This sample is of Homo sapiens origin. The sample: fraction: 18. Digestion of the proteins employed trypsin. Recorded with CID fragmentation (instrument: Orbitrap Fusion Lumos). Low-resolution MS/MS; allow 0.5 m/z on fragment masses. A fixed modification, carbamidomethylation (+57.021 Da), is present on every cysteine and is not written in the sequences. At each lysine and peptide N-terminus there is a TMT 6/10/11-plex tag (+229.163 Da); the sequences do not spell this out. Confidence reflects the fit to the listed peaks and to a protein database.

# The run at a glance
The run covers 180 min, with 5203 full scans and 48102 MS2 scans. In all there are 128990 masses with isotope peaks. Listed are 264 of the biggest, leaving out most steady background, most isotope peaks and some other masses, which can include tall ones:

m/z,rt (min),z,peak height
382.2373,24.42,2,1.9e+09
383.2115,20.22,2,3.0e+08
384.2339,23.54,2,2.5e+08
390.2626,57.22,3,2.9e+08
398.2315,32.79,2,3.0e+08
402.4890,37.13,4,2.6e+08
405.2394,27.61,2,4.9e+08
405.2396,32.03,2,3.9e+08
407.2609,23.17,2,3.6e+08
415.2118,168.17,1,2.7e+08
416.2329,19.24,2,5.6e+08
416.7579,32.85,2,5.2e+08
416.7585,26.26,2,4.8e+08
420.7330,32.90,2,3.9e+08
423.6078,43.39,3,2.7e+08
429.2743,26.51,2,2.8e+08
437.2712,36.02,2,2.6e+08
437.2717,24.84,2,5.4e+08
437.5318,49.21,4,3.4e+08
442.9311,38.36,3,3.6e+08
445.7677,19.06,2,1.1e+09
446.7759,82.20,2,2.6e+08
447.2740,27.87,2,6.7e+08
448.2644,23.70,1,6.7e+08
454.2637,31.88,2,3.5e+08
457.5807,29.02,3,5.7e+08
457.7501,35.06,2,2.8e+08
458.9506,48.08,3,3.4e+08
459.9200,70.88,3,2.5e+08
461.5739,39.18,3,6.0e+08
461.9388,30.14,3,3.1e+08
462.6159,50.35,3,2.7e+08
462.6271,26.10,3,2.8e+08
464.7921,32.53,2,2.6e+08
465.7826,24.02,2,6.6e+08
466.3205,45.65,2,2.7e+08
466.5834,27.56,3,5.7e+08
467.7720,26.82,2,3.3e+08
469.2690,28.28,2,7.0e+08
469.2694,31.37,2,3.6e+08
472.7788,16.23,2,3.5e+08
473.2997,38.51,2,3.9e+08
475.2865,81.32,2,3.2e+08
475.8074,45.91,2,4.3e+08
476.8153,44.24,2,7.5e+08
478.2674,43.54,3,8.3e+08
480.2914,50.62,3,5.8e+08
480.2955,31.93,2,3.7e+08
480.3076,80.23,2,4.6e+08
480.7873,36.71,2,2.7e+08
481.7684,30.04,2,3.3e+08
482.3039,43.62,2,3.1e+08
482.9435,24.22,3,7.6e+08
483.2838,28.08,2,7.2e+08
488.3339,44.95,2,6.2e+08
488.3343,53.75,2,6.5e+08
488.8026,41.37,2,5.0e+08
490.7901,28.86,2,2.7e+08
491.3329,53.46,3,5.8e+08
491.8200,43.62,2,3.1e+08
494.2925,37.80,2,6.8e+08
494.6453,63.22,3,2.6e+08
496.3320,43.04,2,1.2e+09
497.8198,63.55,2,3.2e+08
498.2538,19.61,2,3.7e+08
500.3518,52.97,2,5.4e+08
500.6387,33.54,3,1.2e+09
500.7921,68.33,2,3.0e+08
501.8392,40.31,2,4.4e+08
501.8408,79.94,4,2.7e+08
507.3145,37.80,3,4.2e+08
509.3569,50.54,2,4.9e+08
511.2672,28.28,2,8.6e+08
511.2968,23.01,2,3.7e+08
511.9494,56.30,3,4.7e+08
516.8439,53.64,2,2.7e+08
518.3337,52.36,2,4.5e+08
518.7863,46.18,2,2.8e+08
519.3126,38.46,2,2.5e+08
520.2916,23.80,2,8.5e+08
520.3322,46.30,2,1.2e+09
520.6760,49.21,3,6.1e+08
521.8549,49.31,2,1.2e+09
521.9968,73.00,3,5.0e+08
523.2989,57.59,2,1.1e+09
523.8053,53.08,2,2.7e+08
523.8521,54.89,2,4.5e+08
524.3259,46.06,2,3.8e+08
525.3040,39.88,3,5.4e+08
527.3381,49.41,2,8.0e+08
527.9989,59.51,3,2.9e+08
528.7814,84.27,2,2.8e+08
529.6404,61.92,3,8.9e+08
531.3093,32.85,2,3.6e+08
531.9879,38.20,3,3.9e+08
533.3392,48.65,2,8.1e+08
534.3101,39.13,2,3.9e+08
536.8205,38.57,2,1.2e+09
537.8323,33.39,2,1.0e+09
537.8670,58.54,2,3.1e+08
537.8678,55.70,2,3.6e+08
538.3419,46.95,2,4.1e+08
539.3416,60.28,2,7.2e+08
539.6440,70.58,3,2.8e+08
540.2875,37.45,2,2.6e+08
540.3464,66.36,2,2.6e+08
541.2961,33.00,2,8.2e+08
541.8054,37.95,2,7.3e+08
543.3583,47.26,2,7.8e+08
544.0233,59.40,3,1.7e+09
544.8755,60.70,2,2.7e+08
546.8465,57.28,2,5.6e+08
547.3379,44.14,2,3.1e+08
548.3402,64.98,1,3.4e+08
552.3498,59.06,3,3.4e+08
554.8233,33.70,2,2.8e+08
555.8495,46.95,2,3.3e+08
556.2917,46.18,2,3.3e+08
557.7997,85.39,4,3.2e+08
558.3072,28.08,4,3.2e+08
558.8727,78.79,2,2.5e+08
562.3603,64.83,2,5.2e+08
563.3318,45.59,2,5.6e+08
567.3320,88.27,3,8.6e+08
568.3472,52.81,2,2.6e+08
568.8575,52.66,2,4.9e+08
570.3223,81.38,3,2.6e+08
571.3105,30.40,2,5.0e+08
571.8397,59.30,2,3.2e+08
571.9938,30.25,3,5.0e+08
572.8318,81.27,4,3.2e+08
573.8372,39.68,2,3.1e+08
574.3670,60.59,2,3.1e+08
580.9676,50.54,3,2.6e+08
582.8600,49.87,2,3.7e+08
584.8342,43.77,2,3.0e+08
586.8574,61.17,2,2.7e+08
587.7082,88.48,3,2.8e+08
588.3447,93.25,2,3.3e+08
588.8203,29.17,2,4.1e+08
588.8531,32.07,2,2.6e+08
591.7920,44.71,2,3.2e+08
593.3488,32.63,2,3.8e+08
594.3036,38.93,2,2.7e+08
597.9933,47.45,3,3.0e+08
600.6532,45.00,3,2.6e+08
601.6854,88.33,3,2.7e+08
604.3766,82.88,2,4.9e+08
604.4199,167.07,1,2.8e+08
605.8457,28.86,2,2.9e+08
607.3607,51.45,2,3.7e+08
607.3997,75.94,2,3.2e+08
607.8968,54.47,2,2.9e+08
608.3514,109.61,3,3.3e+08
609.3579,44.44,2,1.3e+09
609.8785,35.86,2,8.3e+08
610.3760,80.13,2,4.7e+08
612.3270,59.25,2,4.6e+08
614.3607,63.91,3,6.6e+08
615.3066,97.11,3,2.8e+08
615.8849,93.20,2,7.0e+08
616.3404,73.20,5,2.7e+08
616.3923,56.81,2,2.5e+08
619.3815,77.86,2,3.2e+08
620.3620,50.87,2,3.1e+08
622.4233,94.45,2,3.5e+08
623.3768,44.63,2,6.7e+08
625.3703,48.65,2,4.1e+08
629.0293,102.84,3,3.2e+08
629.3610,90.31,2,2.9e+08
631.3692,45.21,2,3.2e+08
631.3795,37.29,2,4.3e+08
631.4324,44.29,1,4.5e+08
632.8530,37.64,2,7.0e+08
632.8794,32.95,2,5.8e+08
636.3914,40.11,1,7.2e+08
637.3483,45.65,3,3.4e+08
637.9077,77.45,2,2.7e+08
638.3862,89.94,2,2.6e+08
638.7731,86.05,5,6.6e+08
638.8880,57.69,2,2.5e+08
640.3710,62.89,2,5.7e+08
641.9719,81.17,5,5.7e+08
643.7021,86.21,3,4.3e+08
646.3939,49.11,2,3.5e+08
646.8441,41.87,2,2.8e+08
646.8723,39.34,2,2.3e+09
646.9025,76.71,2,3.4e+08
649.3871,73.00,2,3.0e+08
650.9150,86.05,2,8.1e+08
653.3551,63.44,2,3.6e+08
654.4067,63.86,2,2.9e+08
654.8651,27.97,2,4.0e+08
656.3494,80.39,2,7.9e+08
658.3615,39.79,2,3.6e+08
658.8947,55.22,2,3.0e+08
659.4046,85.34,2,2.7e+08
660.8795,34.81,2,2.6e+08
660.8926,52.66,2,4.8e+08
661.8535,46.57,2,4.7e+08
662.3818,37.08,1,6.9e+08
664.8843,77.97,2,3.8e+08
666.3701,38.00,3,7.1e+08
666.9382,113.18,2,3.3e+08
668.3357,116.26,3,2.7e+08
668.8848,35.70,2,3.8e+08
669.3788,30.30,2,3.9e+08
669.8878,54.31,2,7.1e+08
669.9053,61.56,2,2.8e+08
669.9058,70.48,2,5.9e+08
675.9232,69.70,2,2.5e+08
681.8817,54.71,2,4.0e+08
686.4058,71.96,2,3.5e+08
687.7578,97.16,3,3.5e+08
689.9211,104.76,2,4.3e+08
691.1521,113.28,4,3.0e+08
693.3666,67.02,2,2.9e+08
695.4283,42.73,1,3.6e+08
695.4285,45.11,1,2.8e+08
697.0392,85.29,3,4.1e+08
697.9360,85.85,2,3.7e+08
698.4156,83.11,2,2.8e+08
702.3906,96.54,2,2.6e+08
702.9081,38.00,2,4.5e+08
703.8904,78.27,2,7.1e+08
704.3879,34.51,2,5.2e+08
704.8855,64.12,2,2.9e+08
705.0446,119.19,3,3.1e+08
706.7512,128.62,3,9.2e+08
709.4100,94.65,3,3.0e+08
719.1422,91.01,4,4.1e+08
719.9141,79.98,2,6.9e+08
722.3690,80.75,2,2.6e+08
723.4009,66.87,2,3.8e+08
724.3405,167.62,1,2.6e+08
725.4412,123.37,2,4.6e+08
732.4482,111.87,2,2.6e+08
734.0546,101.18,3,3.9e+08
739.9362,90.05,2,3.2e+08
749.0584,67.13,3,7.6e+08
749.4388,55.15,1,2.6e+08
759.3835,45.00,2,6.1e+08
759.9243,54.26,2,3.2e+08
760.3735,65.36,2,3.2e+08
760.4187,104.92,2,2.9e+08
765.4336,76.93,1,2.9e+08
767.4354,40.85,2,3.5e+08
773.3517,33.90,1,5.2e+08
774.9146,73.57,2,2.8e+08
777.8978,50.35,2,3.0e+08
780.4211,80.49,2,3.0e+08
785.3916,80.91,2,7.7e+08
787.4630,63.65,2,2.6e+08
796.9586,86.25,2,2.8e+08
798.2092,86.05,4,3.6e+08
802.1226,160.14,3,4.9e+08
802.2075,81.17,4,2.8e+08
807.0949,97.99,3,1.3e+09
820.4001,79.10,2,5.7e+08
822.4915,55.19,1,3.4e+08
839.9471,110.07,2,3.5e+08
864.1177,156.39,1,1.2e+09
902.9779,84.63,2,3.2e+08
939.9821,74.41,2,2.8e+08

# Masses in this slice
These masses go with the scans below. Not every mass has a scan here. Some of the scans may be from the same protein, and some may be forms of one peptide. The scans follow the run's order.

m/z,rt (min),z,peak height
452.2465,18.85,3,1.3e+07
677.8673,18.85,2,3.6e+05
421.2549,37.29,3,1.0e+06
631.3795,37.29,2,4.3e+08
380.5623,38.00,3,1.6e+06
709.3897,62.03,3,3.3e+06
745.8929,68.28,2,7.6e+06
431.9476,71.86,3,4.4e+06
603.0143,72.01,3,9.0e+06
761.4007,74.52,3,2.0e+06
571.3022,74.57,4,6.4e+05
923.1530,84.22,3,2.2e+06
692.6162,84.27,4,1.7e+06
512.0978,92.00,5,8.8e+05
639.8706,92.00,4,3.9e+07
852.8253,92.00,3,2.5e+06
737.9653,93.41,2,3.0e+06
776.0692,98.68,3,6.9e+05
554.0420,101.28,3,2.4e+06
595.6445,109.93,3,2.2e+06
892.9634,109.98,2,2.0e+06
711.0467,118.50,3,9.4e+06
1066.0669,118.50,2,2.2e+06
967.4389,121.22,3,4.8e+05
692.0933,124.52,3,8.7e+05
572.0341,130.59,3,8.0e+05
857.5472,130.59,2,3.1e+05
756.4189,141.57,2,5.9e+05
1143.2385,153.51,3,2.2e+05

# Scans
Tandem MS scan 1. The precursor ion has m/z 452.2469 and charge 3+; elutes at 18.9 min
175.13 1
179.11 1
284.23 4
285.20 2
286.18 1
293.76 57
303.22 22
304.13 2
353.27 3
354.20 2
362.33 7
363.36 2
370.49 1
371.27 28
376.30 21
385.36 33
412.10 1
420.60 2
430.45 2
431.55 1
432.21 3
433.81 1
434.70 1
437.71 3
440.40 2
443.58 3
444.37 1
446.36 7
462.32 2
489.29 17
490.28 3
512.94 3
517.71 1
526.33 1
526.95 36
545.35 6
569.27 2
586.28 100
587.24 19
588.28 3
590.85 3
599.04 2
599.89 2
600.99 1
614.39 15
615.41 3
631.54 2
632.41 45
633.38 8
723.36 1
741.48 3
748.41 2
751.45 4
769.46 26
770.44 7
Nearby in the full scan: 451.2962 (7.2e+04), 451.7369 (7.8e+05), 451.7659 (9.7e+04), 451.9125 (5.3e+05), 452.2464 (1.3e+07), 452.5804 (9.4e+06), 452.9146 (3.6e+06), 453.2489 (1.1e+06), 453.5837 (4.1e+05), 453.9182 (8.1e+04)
Best hit: LTTSHPGEQR
Confidence: 99%
From: LisH domain-containing protein ARMC9 (ARMC9, Q7Z3E5)
Fragment ions: 586.28 -> y5; 293.76 -> y5(2+); 632.41 -> b4; 526.95 -> b8(2+); 385.36 -> b5(2+); 769.46 -> b5; 303.22 -> y2; 376.30 -> b5-H2O(2+); 587.24 -> y5 isotope; 489.29 -> y4; 614.39 -> b4-H2O; 633.38 -> b4 isotope; 362.33 -> y6(2+); 770.44 -> b5 isotope; 545.35 -> b3; 751.45 -> b5-H2O; 590.85 -> b9(2+); 615.41 -> b4-H2O isotope; 432.21 -> y3; 490.28 -> y4 isotope; 462.32 -> b7(2+)

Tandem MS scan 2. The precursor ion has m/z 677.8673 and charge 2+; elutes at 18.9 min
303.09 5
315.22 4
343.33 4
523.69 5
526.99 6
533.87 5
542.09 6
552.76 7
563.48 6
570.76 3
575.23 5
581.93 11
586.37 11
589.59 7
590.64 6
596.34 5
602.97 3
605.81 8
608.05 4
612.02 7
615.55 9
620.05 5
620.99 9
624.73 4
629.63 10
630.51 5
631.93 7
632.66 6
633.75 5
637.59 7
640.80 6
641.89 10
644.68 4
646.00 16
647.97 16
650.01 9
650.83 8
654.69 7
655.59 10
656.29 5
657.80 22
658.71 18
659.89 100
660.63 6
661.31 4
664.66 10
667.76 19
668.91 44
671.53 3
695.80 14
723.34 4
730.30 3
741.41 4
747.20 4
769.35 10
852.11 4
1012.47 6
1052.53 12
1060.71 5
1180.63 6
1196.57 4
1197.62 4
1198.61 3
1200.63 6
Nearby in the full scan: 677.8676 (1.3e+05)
Same neutral mass as scan 1, in a different charge state and at about the same time. Recurring here: scan 1's b5, y2 and y5.
Best hit: LTTSHPGEQR
Confidence: 95%
From: LisH domain-containing protein ARMC9 (ARMC9, Q7Z3E5)
Fragment ions: 668.91 -> precursor-H2O(2+); 1052.53 -> b8; 586.37 -> y5; 769.35 -> b5; 1012.47 -> y9; 1180.63 -> b9; 303.09 -> y2; 343.33 -> b1; 741.41 -> a5; 723.34 -> y6; 315.22 -> a1

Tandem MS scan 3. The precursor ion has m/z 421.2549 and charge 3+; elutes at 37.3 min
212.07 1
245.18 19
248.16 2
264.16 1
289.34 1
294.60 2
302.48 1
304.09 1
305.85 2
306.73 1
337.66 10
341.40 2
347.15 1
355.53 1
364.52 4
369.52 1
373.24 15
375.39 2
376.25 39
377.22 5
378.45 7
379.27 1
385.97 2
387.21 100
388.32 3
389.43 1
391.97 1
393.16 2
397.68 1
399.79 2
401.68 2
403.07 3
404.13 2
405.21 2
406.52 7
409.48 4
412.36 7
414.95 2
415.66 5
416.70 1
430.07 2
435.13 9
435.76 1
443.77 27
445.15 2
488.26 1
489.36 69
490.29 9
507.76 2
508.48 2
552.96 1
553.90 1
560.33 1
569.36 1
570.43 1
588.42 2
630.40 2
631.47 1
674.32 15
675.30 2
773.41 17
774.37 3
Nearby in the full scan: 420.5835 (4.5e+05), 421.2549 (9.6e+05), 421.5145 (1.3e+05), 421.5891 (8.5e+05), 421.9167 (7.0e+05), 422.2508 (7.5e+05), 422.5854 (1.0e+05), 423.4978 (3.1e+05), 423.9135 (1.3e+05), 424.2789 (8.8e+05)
Best hit: SQDNVIK
Confidence: 95%
From: Exportin-2 (CSE1L, P55060)
Fragment ions: 387.21 -> b5(2+); 489.36 -> y2; 376.25 -> y1; 443.77 -> b6(2+); 245.18 -> y2(2+); 773.41 -> b5; 674.32 -> b4; 337.66 -> b4(2+); 490.29 -> y2 isotope; 435.13 -> b6-H2O(2+) or b6-NH3(2+); 377.22 -> y1 isotope; 409.48 -> y5(2+); 774.37 -> b5 isotope; 675.30 -> b4 isotope; 445.15 -> b2

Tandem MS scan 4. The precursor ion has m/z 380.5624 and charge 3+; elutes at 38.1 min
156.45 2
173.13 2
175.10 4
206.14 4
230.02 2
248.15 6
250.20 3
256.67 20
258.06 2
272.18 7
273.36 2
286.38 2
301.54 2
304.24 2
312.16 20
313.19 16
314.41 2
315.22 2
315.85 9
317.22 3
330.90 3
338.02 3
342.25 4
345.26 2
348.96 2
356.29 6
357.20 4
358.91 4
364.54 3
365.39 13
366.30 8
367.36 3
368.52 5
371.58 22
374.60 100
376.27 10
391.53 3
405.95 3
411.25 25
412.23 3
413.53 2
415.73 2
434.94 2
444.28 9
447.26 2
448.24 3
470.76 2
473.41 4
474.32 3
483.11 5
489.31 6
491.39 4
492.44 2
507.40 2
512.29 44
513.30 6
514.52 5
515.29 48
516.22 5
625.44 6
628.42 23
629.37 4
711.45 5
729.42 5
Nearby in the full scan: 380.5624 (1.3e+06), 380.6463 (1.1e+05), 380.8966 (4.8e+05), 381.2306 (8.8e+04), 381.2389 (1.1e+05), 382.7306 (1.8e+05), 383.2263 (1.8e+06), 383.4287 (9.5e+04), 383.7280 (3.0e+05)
Best hit: DVALTVHR
Confidence: 99%
From: Transmembrane protein 237 (TMEM237, Q96Q45)
Fragment ions: 374.60 -> precursor-H2O(3+); 515.29 -> b3; 512.29 -> y4; 411.25 -> y3; 628.42 -> b4; 312.16 -> y2; 256.67 -> y4(2+); 365.39 -> b5(2+); 444.28 -> b2; 513.30 -> y4 isotope; 625.44 -> y5; 516.22 -> b3 isotope; 711.45 -> b5-H2O; 729.42 -> b5; 175.10 -> y1; 629.37 -> b4 isotope; 412.23 -> y3 isotope; 317.22 -> a1; 345.26 -> b1

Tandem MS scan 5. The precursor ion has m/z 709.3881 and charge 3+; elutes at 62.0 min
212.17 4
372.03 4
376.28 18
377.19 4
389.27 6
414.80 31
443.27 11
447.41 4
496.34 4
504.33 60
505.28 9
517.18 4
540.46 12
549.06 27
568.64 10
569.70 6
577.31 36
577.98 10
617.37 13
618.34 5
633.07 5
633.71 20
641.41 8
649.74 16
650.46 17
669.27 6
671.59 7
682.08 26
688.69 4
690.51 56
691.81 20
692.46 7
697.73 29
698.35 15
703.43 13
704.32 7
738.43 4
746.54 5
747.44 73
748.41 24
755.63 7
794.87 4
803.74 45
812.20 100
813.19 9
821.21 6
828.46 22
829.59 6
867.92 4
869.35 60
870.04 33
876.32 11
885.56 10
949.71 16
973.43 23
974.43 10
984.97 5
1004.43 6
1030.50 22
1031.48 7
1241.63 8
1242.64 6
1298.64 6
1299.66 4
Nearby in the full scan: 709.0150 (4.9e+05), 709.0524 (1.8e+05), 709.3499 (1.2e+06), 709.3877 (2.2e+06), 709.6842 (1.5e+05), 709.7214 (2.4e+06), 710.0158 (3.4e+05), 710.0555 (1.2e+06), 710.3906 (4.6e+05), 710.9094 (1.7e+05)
Best hit: SSITEPEGPNGPNIQK
Confidence: 99%
From: Apoptosis-stimulating of p53 protein 2 (TP53BP2, Q13625)
Fragment ions: 812.20 -> b14(2+); 747.44 -> b5; 504.33 -> y2; 690.51 -> y11(2+); 577.31 -> y9(2+); 414.80 -> y5(2+); 549.06 -> y8(2+); 748.41 -> b5 isotope; 973.43 -> b7; 828.46 -> y5; 1030.50 -> b8; 376.28 -> y1; 649.74 -> b11(2+); 698.35 -> b12(2+); 617.37 -> y3; 703.43 -> precursor-H2O(3+); 876.32 -> b15(2+); 443.27 -> y6(2+); 974.43 -> b7 isotope; 885.56 -> y6; 505.28 -> y2 isotope; 1241.63 -> b10; 1031.48 -> b8 isotope; 1298.64 -> b11; 829.59 -> y5 isotope; 1242.64 -> b10 isotope; 517.18 -> b3; 377.19 -> y1 isotope; 1299.66 -> b11 isotope

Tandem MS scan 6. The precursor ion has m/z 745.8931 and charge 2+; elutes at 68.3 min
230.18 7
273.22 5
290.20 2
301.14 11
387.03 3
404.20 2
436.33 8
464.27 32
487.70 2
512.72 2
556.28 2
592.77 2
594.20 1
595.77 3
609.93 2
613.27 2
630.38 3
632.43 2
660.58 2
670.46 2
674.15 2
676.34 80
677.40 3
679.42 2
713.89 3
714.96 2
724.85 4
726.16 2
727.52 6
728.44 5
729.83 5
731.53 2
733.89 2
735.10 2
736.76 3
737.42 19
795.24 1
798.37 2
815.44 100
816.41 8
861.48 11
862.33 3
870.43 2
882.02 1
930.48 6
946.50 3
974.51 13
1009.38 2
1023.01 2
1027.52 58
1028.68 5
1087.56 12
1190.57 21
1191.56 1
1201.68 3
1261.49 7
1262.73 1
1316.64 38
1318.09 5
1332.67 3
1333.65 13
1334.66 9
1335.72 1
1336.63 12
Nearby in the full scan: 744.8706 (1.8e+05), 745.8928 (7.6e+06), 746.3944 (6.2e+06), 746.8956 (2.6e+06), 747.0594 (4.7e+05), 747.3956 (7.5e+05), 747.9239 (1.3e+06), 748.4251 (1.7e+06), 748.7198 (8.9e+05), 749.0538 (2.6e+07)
Best hit: AYPDANLLNDR
Confidence: 99%
From: G1/S-specific cyclin-D1 (CCND1, P24385)
Fragment ions: 815.44 -> y7; 676.34 -> b4; 1027.52 -> y9; 1316.64 -> b10; 464.27 -> b2; 1190.57 -> y10; 974.51 -> b7; 1087.56 -> b8; 301.14 -> b1; 861.48 -> b6; 816.41 -> y7 isotope; 436.33 -> a2; 930.48 -> y8; 1028.68 -> y9 isotope; 946.50 -> a7; 630.38 -> y5; 862.33 -> b6 isotope; 595.77 -> y10(2+); 1201.68 -> b9; 677.40 -> b4 isotope; 404.20 -> y3; 290.20 -> y2; 1191.56 -> y10 isotope

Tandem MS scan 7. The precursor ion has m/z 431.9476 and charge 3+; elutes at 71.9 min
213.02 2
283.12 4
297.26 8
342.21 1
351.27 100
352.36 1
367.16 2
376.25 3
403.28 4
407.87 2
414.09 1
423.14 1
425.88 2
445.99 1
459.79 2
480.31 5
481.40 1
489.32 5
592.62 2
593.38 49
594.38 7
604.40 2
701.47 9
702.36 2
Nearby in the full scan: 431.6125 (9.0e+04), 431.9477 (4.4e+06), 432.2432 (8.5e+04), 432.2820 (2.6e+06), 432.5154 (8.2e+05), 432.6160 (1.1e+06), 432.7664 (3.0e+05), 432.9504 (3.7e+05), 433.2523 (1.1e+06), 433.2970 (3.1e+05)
Best hit: HILPDLK
Confidence: 99%
From: Exportin-2 (CSE1L, P55060)
Fragment ions: 351.27 -> y4(2+); 593.38 -> b3; 701.47 -> y4; 297.26 -> b3(2+); 594.38 -> b3 isotope; 480.31 -> b2; 489.32 -> y2; 403.28 -> b5(2+); 376.25 -> y1; 407.87 -> y5(2+); 459.79 -> b6(2+); 425.88 -> precursor-H2O(3+); 604.40 -> y3; 702.36 -> y4 isotope; 481.40 -> b2 isotope

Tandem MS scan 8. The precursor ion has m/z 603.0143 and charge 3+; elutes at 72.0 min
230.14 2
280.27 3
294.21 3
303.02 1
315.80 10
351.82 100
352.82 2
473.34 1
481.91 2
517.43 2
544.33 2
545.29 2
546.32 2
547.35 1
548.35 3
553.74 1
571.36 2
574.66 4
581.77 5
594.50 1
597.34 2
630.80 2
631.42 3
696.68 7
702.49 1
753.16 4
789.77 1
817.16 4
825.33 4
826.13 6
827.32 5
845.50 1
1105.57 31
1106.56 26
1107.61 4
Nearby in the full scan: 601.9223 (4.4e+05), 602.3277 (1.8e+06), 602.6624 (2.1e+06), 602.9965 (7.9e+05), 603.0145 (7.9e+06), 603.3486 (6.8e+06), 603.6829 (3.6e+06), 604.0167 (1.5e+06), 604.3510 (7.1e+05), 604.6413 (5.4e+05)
Best hit: KDPYANLMLQR
Confidence: 99%
From: Protein PAT1 homolog 1 (PATL1, Q86TB9)
Fragment ions: 351.82 -> b2(2+); 1105.57 -> y9; 1106.56 -> y9 isotope; 696.68 -> b8(2+); 753.16 -> b9(2+); 817.16 -> b10(2+); 574.66 -> b6(2+); 294.21 -> b1(2+); 630.80 -> b7(2+); 597.34 -> precursor-H2O(3+); 481.91 -> b4(2+); 702.49 -> b2; 845.50 -> y7

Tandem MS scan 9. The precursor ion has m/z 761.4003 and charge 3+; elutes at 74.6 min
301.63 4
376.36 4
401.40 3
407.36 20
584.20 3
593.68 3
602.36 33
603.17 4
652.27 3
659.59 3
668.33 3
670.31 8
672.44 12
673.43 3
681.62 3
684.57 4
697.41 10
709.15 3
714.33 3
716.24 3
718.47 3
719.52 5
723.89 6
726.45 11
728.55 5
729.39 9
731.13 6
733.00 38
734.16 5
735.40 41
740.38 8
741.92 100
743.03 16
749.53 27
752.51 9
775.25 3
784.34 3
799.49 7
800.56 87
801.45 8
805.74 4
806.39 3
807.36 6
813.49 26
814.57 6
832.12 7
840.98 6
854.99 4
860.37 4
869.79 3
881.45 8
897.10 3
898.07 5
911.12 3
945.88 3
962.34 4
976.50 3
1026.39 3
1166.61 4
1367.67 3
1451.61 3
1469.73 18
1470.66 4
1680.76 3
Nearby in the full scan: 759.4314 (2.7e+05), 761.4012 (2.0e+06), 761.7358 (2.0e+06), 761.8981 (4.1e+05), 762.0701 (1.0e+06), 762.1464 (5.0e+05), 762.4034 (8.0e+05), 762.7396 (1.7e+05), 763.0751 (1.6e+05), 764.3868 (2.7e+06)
Best hit: ISLEQPPN[+0.9840]GSDTPNPEK
Confidence: 85%
From: Probable ATP-dependent RNA helicase DDX20 (DDX20, Q9UHI6)
Fragment ions: 741.92 -> y12(2+); 800.56 -> b5; 735.40 -> b12(2+); 733.00 -> y12-H2O(2+); 602.36 -> y3; 813.49 -> y5; 407.36 -> y5(2+); 1469.73 -> b12; 672.44 -> b4; 726.45 -> b12-H2O(2+); 801.45 -> b5 isotope; 832.12 -> b14-H2O(2+); 814.57 -> y5 isotope; 840.98 -> b14(2+); 1166.61 -> b9; 1470.66 -> b12 isotope; 603.17 -> y3 isotope; 376.36 -> y1; 976.50 -> b7-H2O; 1367.67 -> y11-H2O; 673.43 -> b4 isotope; 1680.76 -> b14

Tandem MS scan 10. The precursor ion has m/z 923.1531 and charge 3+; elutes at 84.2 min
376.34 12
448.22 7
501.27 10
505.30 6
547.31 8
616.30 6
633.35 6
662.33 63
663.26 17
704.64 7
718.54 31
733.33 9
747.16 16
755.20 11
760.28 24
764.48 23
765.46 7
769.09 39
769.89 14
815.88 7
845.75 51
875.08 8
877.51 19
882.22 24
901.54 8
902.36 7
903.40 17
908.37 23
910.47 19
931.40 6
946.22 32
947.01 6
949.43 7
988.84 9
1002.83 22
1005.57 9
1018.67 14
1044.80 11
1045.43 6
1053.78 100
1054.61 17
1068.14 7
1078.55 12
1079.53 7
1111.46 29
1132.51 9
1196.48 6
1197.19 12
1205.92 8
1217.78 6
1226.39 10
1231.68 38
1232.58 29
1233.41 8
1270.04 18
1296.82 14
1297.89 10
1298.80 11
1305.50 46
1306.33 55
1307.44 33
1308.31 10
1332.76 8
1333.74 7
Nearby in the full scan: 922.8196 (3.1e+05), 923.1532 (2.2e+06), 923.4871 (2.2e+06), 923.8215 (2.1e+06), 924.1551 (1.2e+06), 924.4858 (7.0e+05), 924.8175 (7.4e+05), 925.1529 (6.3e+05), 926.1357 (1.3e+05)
Best hit: SMVDASEEKTPEQIMQEK
Confidence: 99%
From: Centromere protein H (CENPH, Q9H3R5)
Fragment ions: 1053.78 -> y14(2+); 662.33 -> b4; 845.75 -> y10(2+); 769.09 -> b10(2+); 1231.68 -> y8; 946.22 -> b13(2+); 718.54 -> b9(2+); 1232.58 -> y8 isotope; 1111.46 -> y15(2+); 882.22 -> b12(2+); 764.48 -> y4; 1002.83 -> b14(2+); 877.51 -> y5; 910.47 -> y11(2+); 663.26 -> b4 isotope; 1078.55 -> b8; 376.34 -> y1; 1044.80 -> y14-H2O(2+); 1226.39 -> y17(2+); 1132.51 -> b16(2+); 733.33 -> b5; 1005.57 -> y6; 1332.76 -> y9; 547.31 -> b3; 1333.74 -> y9 isotope; 765.46 -> y4 isotope; 1068.14 -> b15(2+); 949.43 -> b7; 448.22 -> b2; 1079.53 -> b8 isotope; 633.35 -> y3; 505.30 -> y2; 931.40 -> b7-H2O; 1196.48 -> b17(2+)

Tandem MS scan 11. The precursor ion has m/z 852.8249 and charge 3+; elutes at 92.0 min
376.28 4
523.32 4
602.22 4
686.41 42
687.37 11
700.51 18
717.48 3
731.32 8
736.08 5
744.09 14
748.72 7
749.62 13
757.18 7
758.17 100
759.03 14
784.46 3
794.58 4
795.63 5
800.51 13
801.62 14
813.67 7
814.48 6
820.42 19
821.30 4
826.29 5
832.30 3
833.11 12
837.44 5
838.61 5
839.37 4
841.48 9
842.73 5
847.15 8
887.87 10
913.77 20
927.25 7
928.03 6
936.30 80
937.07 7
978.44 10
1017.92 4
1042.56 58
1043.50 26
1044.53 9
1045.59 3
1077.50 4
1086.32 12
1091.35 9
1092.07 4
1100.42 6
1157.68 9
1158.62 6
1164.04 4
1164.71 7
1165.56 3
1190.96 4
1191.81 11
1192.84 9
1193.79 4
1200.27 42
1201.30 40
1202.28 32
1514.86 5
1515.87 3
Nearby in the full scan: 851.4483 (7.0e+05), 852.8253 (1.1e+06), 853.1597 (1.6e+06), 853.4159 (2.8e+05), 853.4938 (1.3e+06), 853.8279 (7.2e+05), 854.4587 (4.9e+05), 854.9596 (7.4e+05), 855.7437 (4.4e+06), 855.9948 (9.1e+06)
Best hit: RSEELSLLKPSGDYFK
Confidence: 99%
From: Fermitin family homolog 1 (FERMT1, Q9BQL6)
Fragment ions: 758.17 -> b9(2+); 936.30 -> b13(2+); 1042.56 -> y7; 686.41 -> y3; 1043.50 -> y7 isotope; 913.77 -> y12(2+); 700.51 -> y8(2+); 801.62 -> y4; 1086.32 -> y15(2+); 687.37 -> y3 isotope; 978.44 -> y13(2+); 1157.68 -> b8; 1091.35 -> b15(2+); 731.32 -> b4; 813.67 -> y10(2+); 757.18 -> y9(2+); 1158.62 -> b8 isotope; 1514.86 -> b9; 376.28 -> y1; 523.32 -> y2; 602.22 -> b3; 1515.87 -> b9 isotope; 784.46 -> y4-NH3

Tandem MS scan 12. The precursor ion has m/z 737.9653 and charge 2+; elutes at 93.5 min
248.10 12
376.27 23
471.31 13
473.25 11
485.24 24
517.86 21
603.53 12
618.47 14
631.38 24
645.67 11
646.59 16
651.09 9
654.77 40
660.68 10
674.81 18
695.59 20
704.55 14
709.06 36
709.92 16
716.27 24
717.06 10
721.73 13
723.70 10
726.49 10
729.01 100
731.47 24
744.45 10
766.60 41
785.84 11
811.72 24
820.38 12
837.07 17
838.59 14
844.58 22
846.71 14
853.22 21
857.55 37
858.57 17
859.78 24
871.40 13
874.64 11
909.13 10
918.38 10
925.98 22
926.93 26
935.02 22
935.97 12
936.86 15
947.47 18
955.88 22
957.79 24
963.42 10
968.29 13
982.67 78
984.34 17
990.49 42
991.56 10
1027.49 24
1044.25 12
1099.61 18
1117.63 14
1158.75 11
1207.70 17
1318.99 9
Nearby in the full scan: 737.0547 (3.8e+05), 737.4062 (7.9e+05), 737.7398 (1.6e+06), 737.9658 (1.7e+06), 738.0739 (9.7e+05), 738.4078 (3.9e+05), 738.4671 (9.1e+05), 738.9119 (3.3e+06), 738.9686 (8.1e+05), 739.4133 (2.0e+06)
Best hit: SSNILLLEK
Confidence: 99%
From: Mitogen-activated protein kinase kinase kinase 21 (MAP3K21, Q5TCX8)
Fragment ions: 729.01 -> precursor-H2O(2+); 857.55 -> b6; 731.47 -> y4; 631.38 -> b4; 957.79 -> y6; 376.27 -> y1 or a2; 844.58 -> y5; 1099.61 -> b8; 858.57 -> b6 isotope; 618.47 -> y3; 1158.75 -> y8; 726.49 -> b5-H2O; 744.45 -> b5

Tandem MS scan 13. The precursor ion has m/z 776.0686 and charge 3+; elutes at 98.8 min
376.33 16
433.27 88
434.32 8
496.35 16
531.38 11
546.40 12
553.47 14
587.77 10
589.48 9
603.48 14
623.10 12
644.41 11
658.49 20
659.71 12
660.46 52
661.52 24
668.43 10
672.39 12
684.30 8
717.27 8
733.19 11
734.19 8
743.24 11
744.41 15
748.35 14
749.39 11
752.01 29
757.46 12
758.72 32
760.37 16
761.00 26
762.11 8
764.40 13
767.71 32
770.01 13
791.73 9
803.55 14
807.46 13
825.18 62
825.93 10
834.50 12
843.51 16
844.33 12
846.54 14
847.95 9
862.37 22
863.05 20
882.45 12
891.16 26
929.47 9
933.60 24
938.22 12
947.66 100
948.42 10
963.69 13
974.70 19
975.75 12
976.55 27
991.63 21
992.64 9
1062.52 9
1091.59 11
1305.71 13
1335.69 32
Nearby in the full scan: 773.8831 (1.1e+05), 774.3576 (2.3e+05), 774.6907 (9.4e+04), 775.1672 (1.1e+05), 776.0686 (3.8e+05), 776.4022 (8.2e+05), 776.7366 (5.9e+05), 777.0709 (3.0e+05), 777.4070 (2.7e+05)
Best hit: VDTIGQMSCNPSFGGIGK
Confidence: 99%
From: 5-taurinomethyluridine-[tRNA] synthase subunit MTO1, mitochondrial (MTO1, Q9Y2Z2)
Fragment ions: 947.66 -> b16(2+); 433.27 -> y2; 825.18 -> b13-H2O(2+); 660.46 -> y5; 1335.69 -> b10; 891.16 -> b15(2+); 661.52 -> y5 isotope; 862.37 -> b14(2+); 991.63 -> y8; 658.49 -> b4; 376.33 -> y1; 760.37 -> b12(2+); 843.51 -> b6; 496.35 -> y8(2+); 603.48 -> y4; 553.47 -> y9(2+); 807.46 -> y6; 546.40 -> y3; 992.64 -> y8 isotope; 434.32 -> y2 isotope

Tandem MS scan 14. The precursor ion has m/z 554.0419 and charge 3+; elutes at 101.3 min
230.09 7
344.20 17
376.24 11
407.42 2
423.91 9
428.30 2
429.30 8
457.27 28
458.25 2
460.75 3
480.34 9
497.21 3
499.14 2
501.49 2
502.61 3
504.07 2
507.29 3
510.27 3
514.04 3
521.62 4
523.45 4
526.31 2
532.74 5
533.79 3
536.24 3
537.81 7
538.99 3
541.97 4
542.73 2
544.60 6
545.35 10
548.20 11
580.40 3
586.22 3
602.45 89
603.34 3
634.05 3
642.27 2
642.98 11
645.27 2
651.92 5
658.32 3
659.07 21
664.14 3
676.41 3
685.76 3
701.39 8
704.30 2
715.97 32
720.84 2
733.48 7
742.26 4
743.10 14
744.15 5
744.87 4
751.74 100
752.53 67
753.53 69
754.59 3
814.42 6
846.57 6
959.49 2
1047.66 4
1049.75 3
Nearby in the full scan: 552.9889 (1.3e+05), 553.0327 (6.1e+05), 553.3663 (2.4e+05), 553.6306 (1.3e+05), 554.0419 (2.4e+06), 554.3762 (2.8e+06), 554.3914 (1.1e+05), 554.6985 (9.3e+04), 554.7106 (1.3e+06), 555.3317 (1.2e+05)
Best hit: NLPFLIKK
Confidence: 99%
From: Protein PAT1 homolog 1 (PATL1, Q86TB9)
Fragment ions: 602.45 -> y6(2+); 457.27 -> b2; 659.07 -> y7(2+); 344.20 -> b1; 548.20 -> precursor-H2O(3+); 376.24 -> y1; 642.98 -> b7(2+); 545.35 -> y5-NH3(2+) or y5-H2O(2+); 480.34 -> y4(2+); 423.91 -> y3(2+); 429.30 -> a2; 701.39 -> b4; 733.48 -> y2; 814.42 -> b5; 846.57 -> y3; 526.31 -> a3; 458.25 -> b2 isotope

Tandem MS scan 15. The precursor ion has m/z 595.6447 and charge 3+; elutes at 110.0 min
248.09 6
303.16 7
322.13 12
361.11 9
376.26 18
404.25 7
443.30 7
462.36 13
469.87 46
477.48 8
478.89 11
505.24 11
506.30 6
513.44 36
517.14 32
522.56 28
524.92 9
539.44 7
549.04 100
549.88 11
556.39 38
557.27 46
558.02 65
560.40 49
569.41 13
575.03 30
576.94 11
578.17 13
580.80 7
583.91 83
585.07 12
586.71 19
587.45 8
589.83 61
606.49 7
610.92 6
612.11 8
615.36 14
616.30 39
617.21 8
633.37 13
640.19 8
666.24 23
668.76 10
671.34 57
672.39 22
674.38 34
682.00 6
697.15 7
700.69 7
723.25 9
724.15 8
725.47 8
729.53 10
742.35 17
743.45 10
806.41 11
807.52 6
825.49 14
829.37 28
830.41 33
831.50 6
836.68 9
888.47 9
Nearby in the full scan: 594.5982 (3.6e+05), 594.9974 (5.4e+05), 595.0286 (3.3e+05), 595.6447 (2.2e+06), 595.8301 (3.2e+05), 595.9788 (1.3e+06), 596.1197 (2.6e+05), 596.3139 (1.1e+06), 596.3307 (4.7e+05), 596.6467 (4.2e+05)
Best hit: NVIPATMSASFDFR
Confidence: 99%
From: Aminoacylase-1 (ACY1, Q03154)
Fragment ions: 549.04 -> b9-H2O(2+); 558.02 -> b9(2+); 589.83 -> precursor-H2O(3+); 671.34 -> y5; 469.87 -> b7-H2O(2+); 556.39 -> b3; 513.44 -> b8-H2O(2+); 829.37 -> y7; 672.39 -> y5 isotope; 742.35 -> y6; 615.36 -> y11(2+); 825.49 -> b6; 322.13 -> y2; 478.89 -> b7(2+); 743.45 -> y6 isotope; 443.30 -> b2

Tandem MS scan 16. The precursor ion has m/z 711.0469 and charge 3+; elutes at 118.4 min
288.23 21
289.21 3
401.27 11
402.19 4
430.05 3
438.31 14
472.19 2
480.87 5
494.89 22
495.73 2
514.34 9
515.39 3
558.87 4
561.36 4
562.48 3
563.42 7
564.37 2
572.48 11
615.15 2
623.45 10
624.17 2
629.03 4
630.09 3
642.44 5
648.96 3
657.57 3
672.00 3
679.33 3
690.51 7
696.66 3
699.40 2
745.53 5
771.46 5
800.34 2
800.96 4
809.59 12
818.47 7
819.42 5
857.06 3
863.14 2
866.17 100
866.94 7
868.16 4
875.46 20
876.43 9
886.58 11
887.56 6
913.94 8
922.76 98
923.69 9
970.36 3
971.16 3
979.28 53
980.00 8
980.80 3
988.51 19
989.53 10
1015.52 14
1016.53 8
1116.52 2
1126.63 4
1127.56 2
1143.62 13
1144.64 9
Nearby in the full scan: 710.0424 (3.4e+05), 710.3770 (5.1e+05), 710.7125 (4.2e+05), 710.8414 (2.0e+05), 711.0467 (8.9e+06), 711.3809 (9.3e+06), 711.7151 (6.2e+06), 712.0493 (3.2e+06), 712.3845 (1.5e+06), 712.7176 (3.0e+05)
Best hit: SLMEQGIQEDEQLLLR
Confidence: 99%
From: Fermitin family homolog 1 (FERMT1, Q9BQL6)
Fragment ions: 866.17 -> b13(2+); 922.76 -> b14(2+); 979.28 -> b15(2+); 494.89 -> b7(2+); 288.23 -> y2; 875.46 -> b6; 988.51 -> b7; 438.31 -> b6(2+); 1015.52 -> y8; 1143.62 -> y9; 809.59 -> b12(2+); 401.27 -> y3; 572.48 -> y9(2+); 886.58 -> y7; 623.45 -> b9(2+); 989.53 -> b7 isotope; 514.34 -> y4; 876.43 -> b6 isotope; 1144.64 -> y9 isotope; 913.94 -> b14-H2O(2+) or b14-NH3(2+); 1016.53 -> y8 isotope; 690.51 -> b4; 818.47 -> b5; 887.56 -> y7 isotope; 771.46 -> y6; 642.44 -> y5; 745.53 -> b11(2+); 558.87 -> b8(2+); 629.03 -> y10(2+); 402.19 -> y3 isotope; 561.36 -> b3; 657.57 -> y11(2+); 515.39 -> y4 isotope; 1116.52 -> b8

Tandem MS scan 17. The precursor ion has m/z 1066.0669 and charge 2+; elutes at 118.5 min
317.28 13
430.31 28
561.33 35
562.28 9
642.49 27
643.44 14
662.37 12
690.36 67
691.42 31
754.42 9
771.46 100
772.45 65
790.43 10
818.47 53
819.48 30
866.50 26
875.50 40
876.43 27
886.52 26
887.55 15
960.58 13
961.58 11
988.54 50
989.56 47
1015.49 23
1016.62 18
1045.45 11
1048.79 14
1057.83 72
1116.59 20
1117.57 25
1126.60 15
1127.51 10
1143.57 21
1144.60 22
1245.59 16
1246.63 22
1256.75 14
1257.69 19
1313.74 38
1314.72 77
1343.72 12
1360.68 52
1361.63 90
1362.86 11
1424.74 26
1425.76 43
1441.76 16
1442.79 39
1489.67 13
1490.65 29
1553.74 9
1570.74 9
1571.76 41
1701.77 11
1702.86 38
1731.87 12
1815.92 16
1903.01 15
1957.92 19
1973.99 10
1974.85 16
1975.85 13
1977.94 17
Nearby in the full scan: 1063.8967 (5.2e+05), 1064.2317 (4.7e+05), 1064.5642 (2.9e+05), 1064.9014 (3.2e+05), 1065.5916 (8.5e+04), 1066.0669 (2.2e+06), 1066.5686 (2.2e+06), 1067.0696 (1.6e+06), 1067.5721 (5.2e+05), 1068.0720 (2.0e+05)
Same neutral mass as scan 16, at another charge and at about the same time. The peaks in common include that scan's b6, b7, b8, y5, y6, y7, y8 and y9.
Best hit: SLMEQGIQEDEQLLLR
Confidence: 99%
From: Fermitin family homolog 1 (FERMT1, Q9BQL6)
Fragment ions: 771.46 -> y6; 690.36 -> b4; 772.45 -> y6 isotope; 818.47 -> b5; 1360.68 -> b10; 988.54 -> b7; 875.50 -> b6; 1313.74 -> y11; 561.33 -> b3; 691.42 -> b4 isotope; 819.48 -> b5 isotope; 430.31 -> b2; 642.49 -> y5; 876.43 -> b6 isotope; 1424.74 -> y12-NH3; 886.52 -> y7; 1015.49 -> y8; 1143.57 -> y9; 1116.59 -> b8; 1016.62 -> y8 isotope; 1441.76 -> y12; 1245.59 -> b9; 1815.92 -> a14; 887.55 -> y7 isotope; 1126.60 -> y9-NH3; 643.44 -> y5 isotope; 1256.75 -> y10; 317.28 -> b1; 1489.67 -> b11; 960.58 -> a7; 662.37 -> a4; 1343.72 -> b10-NH3; 1701.77 -> y14; 790.43 -> a5; 1127.51 -> y9-NH3 isotope; 1553.74 -> y13-NH3; 1570.74 -> y13; 562.28 -> b3 isotope; 754.42 -> y6-NH3

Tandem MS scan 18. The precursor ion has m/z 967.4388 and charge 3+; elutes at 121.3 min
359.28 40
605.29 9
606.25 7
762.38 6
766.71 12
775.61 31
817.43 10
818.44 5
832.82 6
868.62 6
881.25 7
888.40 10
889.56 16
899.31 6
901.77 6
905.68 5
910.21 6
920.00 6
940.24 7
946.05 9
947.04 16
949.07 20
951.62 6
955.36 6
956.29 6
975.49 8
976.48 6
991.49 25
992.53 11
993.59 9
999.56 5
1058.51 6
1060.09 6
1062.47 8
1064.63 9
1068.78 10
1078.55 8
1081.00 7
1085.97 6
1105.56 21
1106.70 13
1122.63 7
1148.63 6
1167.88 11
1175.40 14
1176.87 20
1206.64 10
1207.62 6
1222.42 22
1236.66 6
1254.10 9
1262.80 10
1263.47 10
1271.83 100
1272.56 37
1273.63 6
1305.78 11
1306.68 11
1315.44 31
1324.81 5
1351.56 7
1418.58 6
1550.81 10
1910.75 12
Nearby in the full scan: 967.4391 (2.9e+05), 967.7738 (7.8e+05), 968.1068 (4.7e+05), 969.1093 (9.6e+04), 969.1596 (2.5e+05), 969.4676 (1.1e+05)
Best hit: N[+0.9840]SASQVASSLENMDMNPECFVSPR
Confidence: 85%
Lower-ranked matches: NSASQ[+0.9840]VASSLENMDMNPECFVSPR 15%
Too few site-determining ions to place the modification firmly.
From: Fermitin family homolog 1 (FERMT1, Q9BQL6)
Fragment ions (top candidate): 1271.83 -> b21(2+); 359.28 -> y3; 1315.44 -> b22(2+); 775.61 -> b13(2+); 991.49 -> y8; 1222.42 -> b20(2+); 1105.56 -> y9; 889.56 -> b15-H2O(2+); 1106.70 -> y9 isotope; 992.53 -> y8 isotope; 817.43 -> b6; 1068.78 -> b18(2+); 888.40 -> b7; 1262.80 -> b21-H2O(2+); 605.29 -> y5; 975.49 -> b8; 1062.47 -> b9; 1351.56 -> y11; 976.48 -> b8 isotope; 920.00 -> y15(2+); 1148.63 -> b19(2+); 955.36 -> b16(2+); 832.82 -> b14(2+); 1236.66 -> y10; 1418.58 -> b12; 818.44 -> b6 isotope

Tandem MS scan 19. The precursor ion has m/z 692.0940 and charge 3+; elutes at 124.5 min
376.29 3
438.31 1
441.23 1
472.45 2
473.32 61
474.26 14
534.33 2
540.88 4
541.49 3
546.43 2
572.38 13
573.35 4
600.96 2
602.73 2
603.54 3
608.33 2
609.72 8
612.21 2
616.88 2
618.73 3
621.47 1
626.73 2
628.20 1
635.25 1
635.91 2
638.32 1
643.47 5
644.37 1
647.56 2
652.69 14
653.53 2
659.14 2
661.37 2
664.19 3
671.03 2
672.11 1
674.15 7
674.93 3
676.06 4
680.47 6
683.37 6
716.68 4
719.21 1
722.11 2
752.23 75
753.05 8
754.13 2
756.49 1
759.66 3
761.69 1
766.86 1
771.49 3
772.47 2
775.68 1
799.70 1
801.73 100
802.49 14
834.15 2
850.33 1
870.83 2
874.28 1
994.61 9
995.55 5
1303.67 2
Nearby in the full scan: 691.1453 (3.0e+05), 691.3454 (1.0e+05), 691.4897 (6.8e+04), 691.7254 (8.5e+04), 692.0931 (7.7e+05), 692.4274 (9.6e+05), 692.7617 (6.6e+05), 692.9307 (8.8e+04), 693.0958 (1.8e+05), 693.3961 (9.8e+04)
Best hit: AGPPSEILPLVQAVPK
Confidence: 99%
From: ATP-binding cassette sub-family C member 10 (ABCC10, Q5T3U5)
Fragment ions: 801.73 -> b14(2+); 752.23 -> b13(2+); 473.32 -> y2; 652.69 -> b11(2+); 474.26 -> y2 isotope; 572.38 -> y3; 994.61 -> b8; 643.47 -> y4; 995.55 -> b8 isotope; 540.88 -> y8(2+); 573.35 -> y3 isotope; 771.49 -> y5; 376.29 -> y1; 546.43 -> b9(2+); 772.47 -> y5 isotope; 644.37 -> y4 isotope

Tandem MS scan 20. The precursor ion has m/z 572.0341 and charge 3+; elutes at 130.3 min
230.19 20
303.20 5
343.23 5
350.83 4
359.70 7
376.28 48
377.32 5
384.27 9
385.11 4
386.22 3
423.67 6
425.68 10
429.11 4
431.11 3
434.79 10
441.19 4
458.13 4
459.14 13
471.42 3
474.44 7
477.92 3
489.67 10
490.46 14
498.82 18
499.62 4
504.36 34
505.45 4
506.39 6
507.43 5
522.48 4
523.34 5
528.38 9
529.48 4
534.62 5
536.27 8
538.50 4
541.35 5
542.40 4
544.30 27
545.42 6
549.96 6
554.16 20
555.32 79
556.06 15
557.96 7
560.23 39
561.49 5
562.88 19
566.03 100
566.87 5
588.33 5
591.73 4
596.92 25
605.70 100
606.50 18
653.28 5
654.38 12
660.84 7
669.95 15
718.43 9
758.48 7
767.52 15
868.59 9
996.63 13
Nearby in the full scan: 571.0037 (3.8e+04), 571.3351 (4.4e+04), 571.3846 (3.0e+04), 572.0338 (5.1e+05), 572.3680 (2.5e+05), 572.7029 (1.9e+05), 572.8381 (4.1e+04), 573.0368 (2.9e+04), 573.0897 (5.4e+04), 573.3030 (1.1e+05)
Best hit: IPTLITQLTQK
Confidence: 99%
From: Exportin-2 (CSE1L, P55060)
Fragment ions: 605.70 -> b9(2+); 566.03 -> precursor-H2O(3+); 555.32 -> b8(2+); 376.28 -> y1; 504.36 -> y2; 596.92 -> b9-H2O(2+); 498.82 -> b7(2+); 767.52 -> b5; 669.95 -> b10(2+); 996.63 -> b7; 654.38 -> b4; 434.79 -> b6(2+); 384.27 -> b5(2+); 868.59 -> b6; 718.43 -> y4; 474.44 -> y6(2+); 359.70 -> y4(2+); 588.33 -> y3-NH3; 523.34 -> b3-H2O; 343.23 -> b1; 377.32 -> y1 isotope; 541.35 -> b3; 303.20 -> y3(2+); 505.45 -> y2 isotope

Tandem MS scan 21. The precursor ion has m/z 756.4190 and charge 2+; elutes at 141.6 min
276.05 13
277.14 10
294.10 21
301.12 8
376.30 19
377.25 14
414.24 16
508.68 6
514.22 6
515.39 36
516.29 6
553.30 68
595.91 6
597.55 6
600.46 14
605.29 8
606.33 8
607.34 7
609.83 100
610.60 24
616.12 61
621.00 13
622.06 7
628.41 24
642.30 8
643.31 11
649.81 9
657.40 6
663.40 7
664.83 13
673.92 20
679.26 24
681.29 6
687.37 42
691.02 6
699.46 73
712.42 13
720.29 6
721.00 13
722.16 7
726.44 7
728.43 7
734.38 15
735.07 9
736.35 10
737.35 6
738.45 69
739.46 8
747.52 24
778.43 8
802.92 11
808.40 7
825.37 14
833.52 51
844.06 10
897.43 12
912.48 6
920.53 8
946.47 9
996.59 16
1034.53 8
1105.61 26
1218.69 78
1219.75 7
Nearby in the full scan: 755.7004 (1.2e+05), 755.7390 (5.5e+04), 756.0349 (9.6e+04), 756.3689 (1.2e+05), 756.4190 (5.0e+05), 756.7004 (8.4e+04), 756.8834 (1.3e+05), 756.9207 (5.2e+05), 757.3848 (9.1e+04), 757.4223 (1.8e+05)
Best hit: YDLLVSNAIQF
Confidence: 99%
From: Exportin-2 (CSE1L, P55060)
Fragment ions: 1218.69 -> b9; 833.52 -> b5; 1105.61 -> b8; 679.26 -> y6; 747.52 -> precursor-H2O(2+); 294.10 -> y2; 734.38 -> b4; 276.05 -> y2-H2O; 1034.53 -> b7; 778.43 -> y7; 920.53 -> b6; 1219.75 -> b9 isotope

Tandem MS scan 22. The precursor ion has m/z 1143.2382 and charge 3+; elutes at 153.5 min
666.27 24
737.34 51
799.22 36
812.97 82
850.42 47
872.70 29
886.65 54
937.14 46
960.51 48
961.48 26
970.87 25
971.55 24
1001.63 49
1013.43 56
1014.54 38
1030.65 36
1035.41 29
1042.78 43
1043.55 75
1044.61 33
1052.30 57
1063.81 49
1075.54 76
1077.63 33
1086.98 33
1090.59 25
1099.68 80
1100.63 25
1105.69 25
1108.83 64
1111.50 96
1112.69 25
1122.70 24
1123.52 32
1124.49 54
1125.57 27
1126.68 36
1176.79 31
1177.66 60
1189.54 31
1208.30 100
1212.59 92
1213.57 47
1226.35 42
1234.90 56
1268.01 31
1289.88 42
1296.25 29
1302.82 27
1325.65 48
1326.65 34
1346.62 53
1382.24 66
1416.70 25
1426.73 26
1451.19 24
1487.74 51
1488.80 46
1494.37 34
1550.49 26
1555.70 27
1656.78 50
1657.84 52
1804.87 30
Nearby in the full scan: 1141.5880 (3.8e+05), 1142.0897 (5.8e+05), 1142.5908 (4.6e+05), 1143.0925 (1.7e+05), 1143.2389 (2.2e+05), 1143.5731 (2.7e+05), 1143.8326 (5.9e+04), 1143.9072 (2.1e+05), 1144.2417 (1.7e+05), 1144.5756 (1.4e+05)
Best hit: VLSTNTDDNIGGAHFTETLAQYLASEFQR
Confidence: 99%
From: Heat shock 70 kDa protein 14 (HSPA14, Q0VDF9)
Fragment ions: 1208.30 -> b21(2+); 1212.59 -> y10; 812.97 -> b14(2+); 1075.54 -> b8; 1108.83 -> b19(2+); 1052.30 -> b18(2+); 1234.90 -> y22(2+); 1013.43 -> y8; 886.65 -> b15(2+); 1346.62 -> b23(2+); 1657.84 -> y14 isotope; 1487.74 -> b13; 737.34 -> y6; 1656.78 -> y14; 1063.81 -> y19(2+); 1001.63 -> b17(2+); 1325.65 -> y11; 960.51 -> b7; 1213.57 -> y10 isotope; 850.42 -> y7; 937.14 -> b16(2+); 1488.80 -> b13 isotope; 1289.88 -> b22(2+); 1014.54 -> y8 isotope; 1326.65 -> y11 isotope; 1189.54 -> b9; 1035.41 -> y18(2+); 1555.70 -> y13; 1302.82 -> b10; 961.48 -> b7 isotope; 1426.73 -> y12; 1550.49 -> y28(2+); 1416.70 -> b12; 970.87 -> y16(2+); 666.27 -> y5

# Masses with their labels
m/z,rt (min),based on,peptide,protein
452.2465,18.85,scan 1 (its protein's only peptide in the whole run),LTTSHPGEQR,ARMC9 (rests on one peptide)
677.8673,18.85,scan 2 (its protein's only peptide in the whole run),LTTSHPGEQR,ARMC9 (rests on one peptide)
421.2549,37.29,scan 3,SQDNVIK,CSE1L
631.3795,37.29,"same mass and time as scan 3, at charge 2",SQDNVIK,CSE1L
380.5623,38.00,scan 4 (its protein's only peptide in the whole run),DVALTVHR,TMEM237 (rests on one peptide)
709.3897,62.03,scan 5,SSITEPEGPNGPNIQK,TP53BP2
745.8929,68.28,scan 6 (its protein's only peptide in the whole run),AYPDANLLNDR,CCND1 (rests on one peptide)
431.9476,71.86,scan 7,HILPDLK,CSE1L
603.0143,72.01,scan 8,KDPYANLMLQR,PATL1
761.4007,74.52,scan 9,ISLEQPPN[+0.9840]GSDTPNPEK,DDX20
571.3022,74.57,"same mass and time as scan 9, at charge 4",ISLEQPPN[+0.9840]GSDTPNPEK,DDX20
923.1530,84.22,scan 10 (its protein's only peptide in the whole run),SMVDASEEKTPEQIMQEK,CENPH (rests on one peptide)
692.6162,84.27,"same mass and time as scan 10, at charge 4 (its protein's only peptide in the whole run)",SMVDASEEKTPEQIMQEK,CENPH (rests on one peptide)
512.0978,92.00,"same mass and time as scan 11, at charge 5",RSEELSLLKPSGDYFK,FERMT1
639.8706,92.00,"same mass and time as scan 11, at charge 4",RSEELSLLKPSGDYFK,FERMT1
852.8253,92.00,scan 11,RSEELSLLKPSGDYFK,FERMT1
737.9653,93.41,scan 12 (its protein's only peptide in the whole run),SSNILLLEK,MAP3K21 (rests on one peptide)
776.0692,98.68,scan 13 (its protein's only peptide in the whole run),VDTIGQMSCNPSFGGIGK,MTO1 (rests on one peptide)
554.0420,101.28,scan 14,NLPFLIKK,PATL1
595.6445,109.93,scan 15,NVIPATMSASFDFR,ACY1
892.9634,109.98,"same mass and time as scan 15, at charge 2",NVIPATMSASFDFR,ACY1
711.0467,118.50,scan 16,SLMEQGIQEDEQLLLR,FERMT1
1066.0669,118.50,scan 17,SLMEQGIQEDEQLLLR,FERMT1
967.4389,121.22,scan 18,N[+0.9840]SASQVASSLENMDMNPECFVSPR (site uncertain),FERMT1
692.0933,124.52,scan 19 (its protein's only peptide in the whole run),AGPPSEILPLVQAVPK,ABCC10 (rests on one peptide)
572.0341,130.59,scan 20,IPTLITQLTQK,CSE1L
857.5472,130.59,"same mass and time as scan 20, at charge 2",IPTLITQLTQK,CSE1L
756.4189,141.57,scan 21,YDLLVSNAIQF,CSE1L
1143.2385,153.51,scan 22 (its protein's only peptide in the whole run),VLSTNTDDNIGGAHFTETLAQYLASEFQR,HSPA14 (rests on one peptide)

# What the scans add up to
- Scans 3, 7, 20 and 21: 4 peptides of Exportin-2 (CSE1L, P55060). These scans cover residues 53-59, 310-320, 464-470 and 591-601 of its 971 residues.
- Scans 8 and 14: 2 peptides of Protein PAT1 homolog 1 (PATL1, Q86TB9). These scans cover residues 398-408 and 619-626 of its 770 residues.
- Scans 11, 16, 17 and 18: 3 peptides of Fermitin family homolog 1 (FERMT1, Q9BQL6). These scans cover residues 132-147, 256-271 and 499-522 of its 677 residues.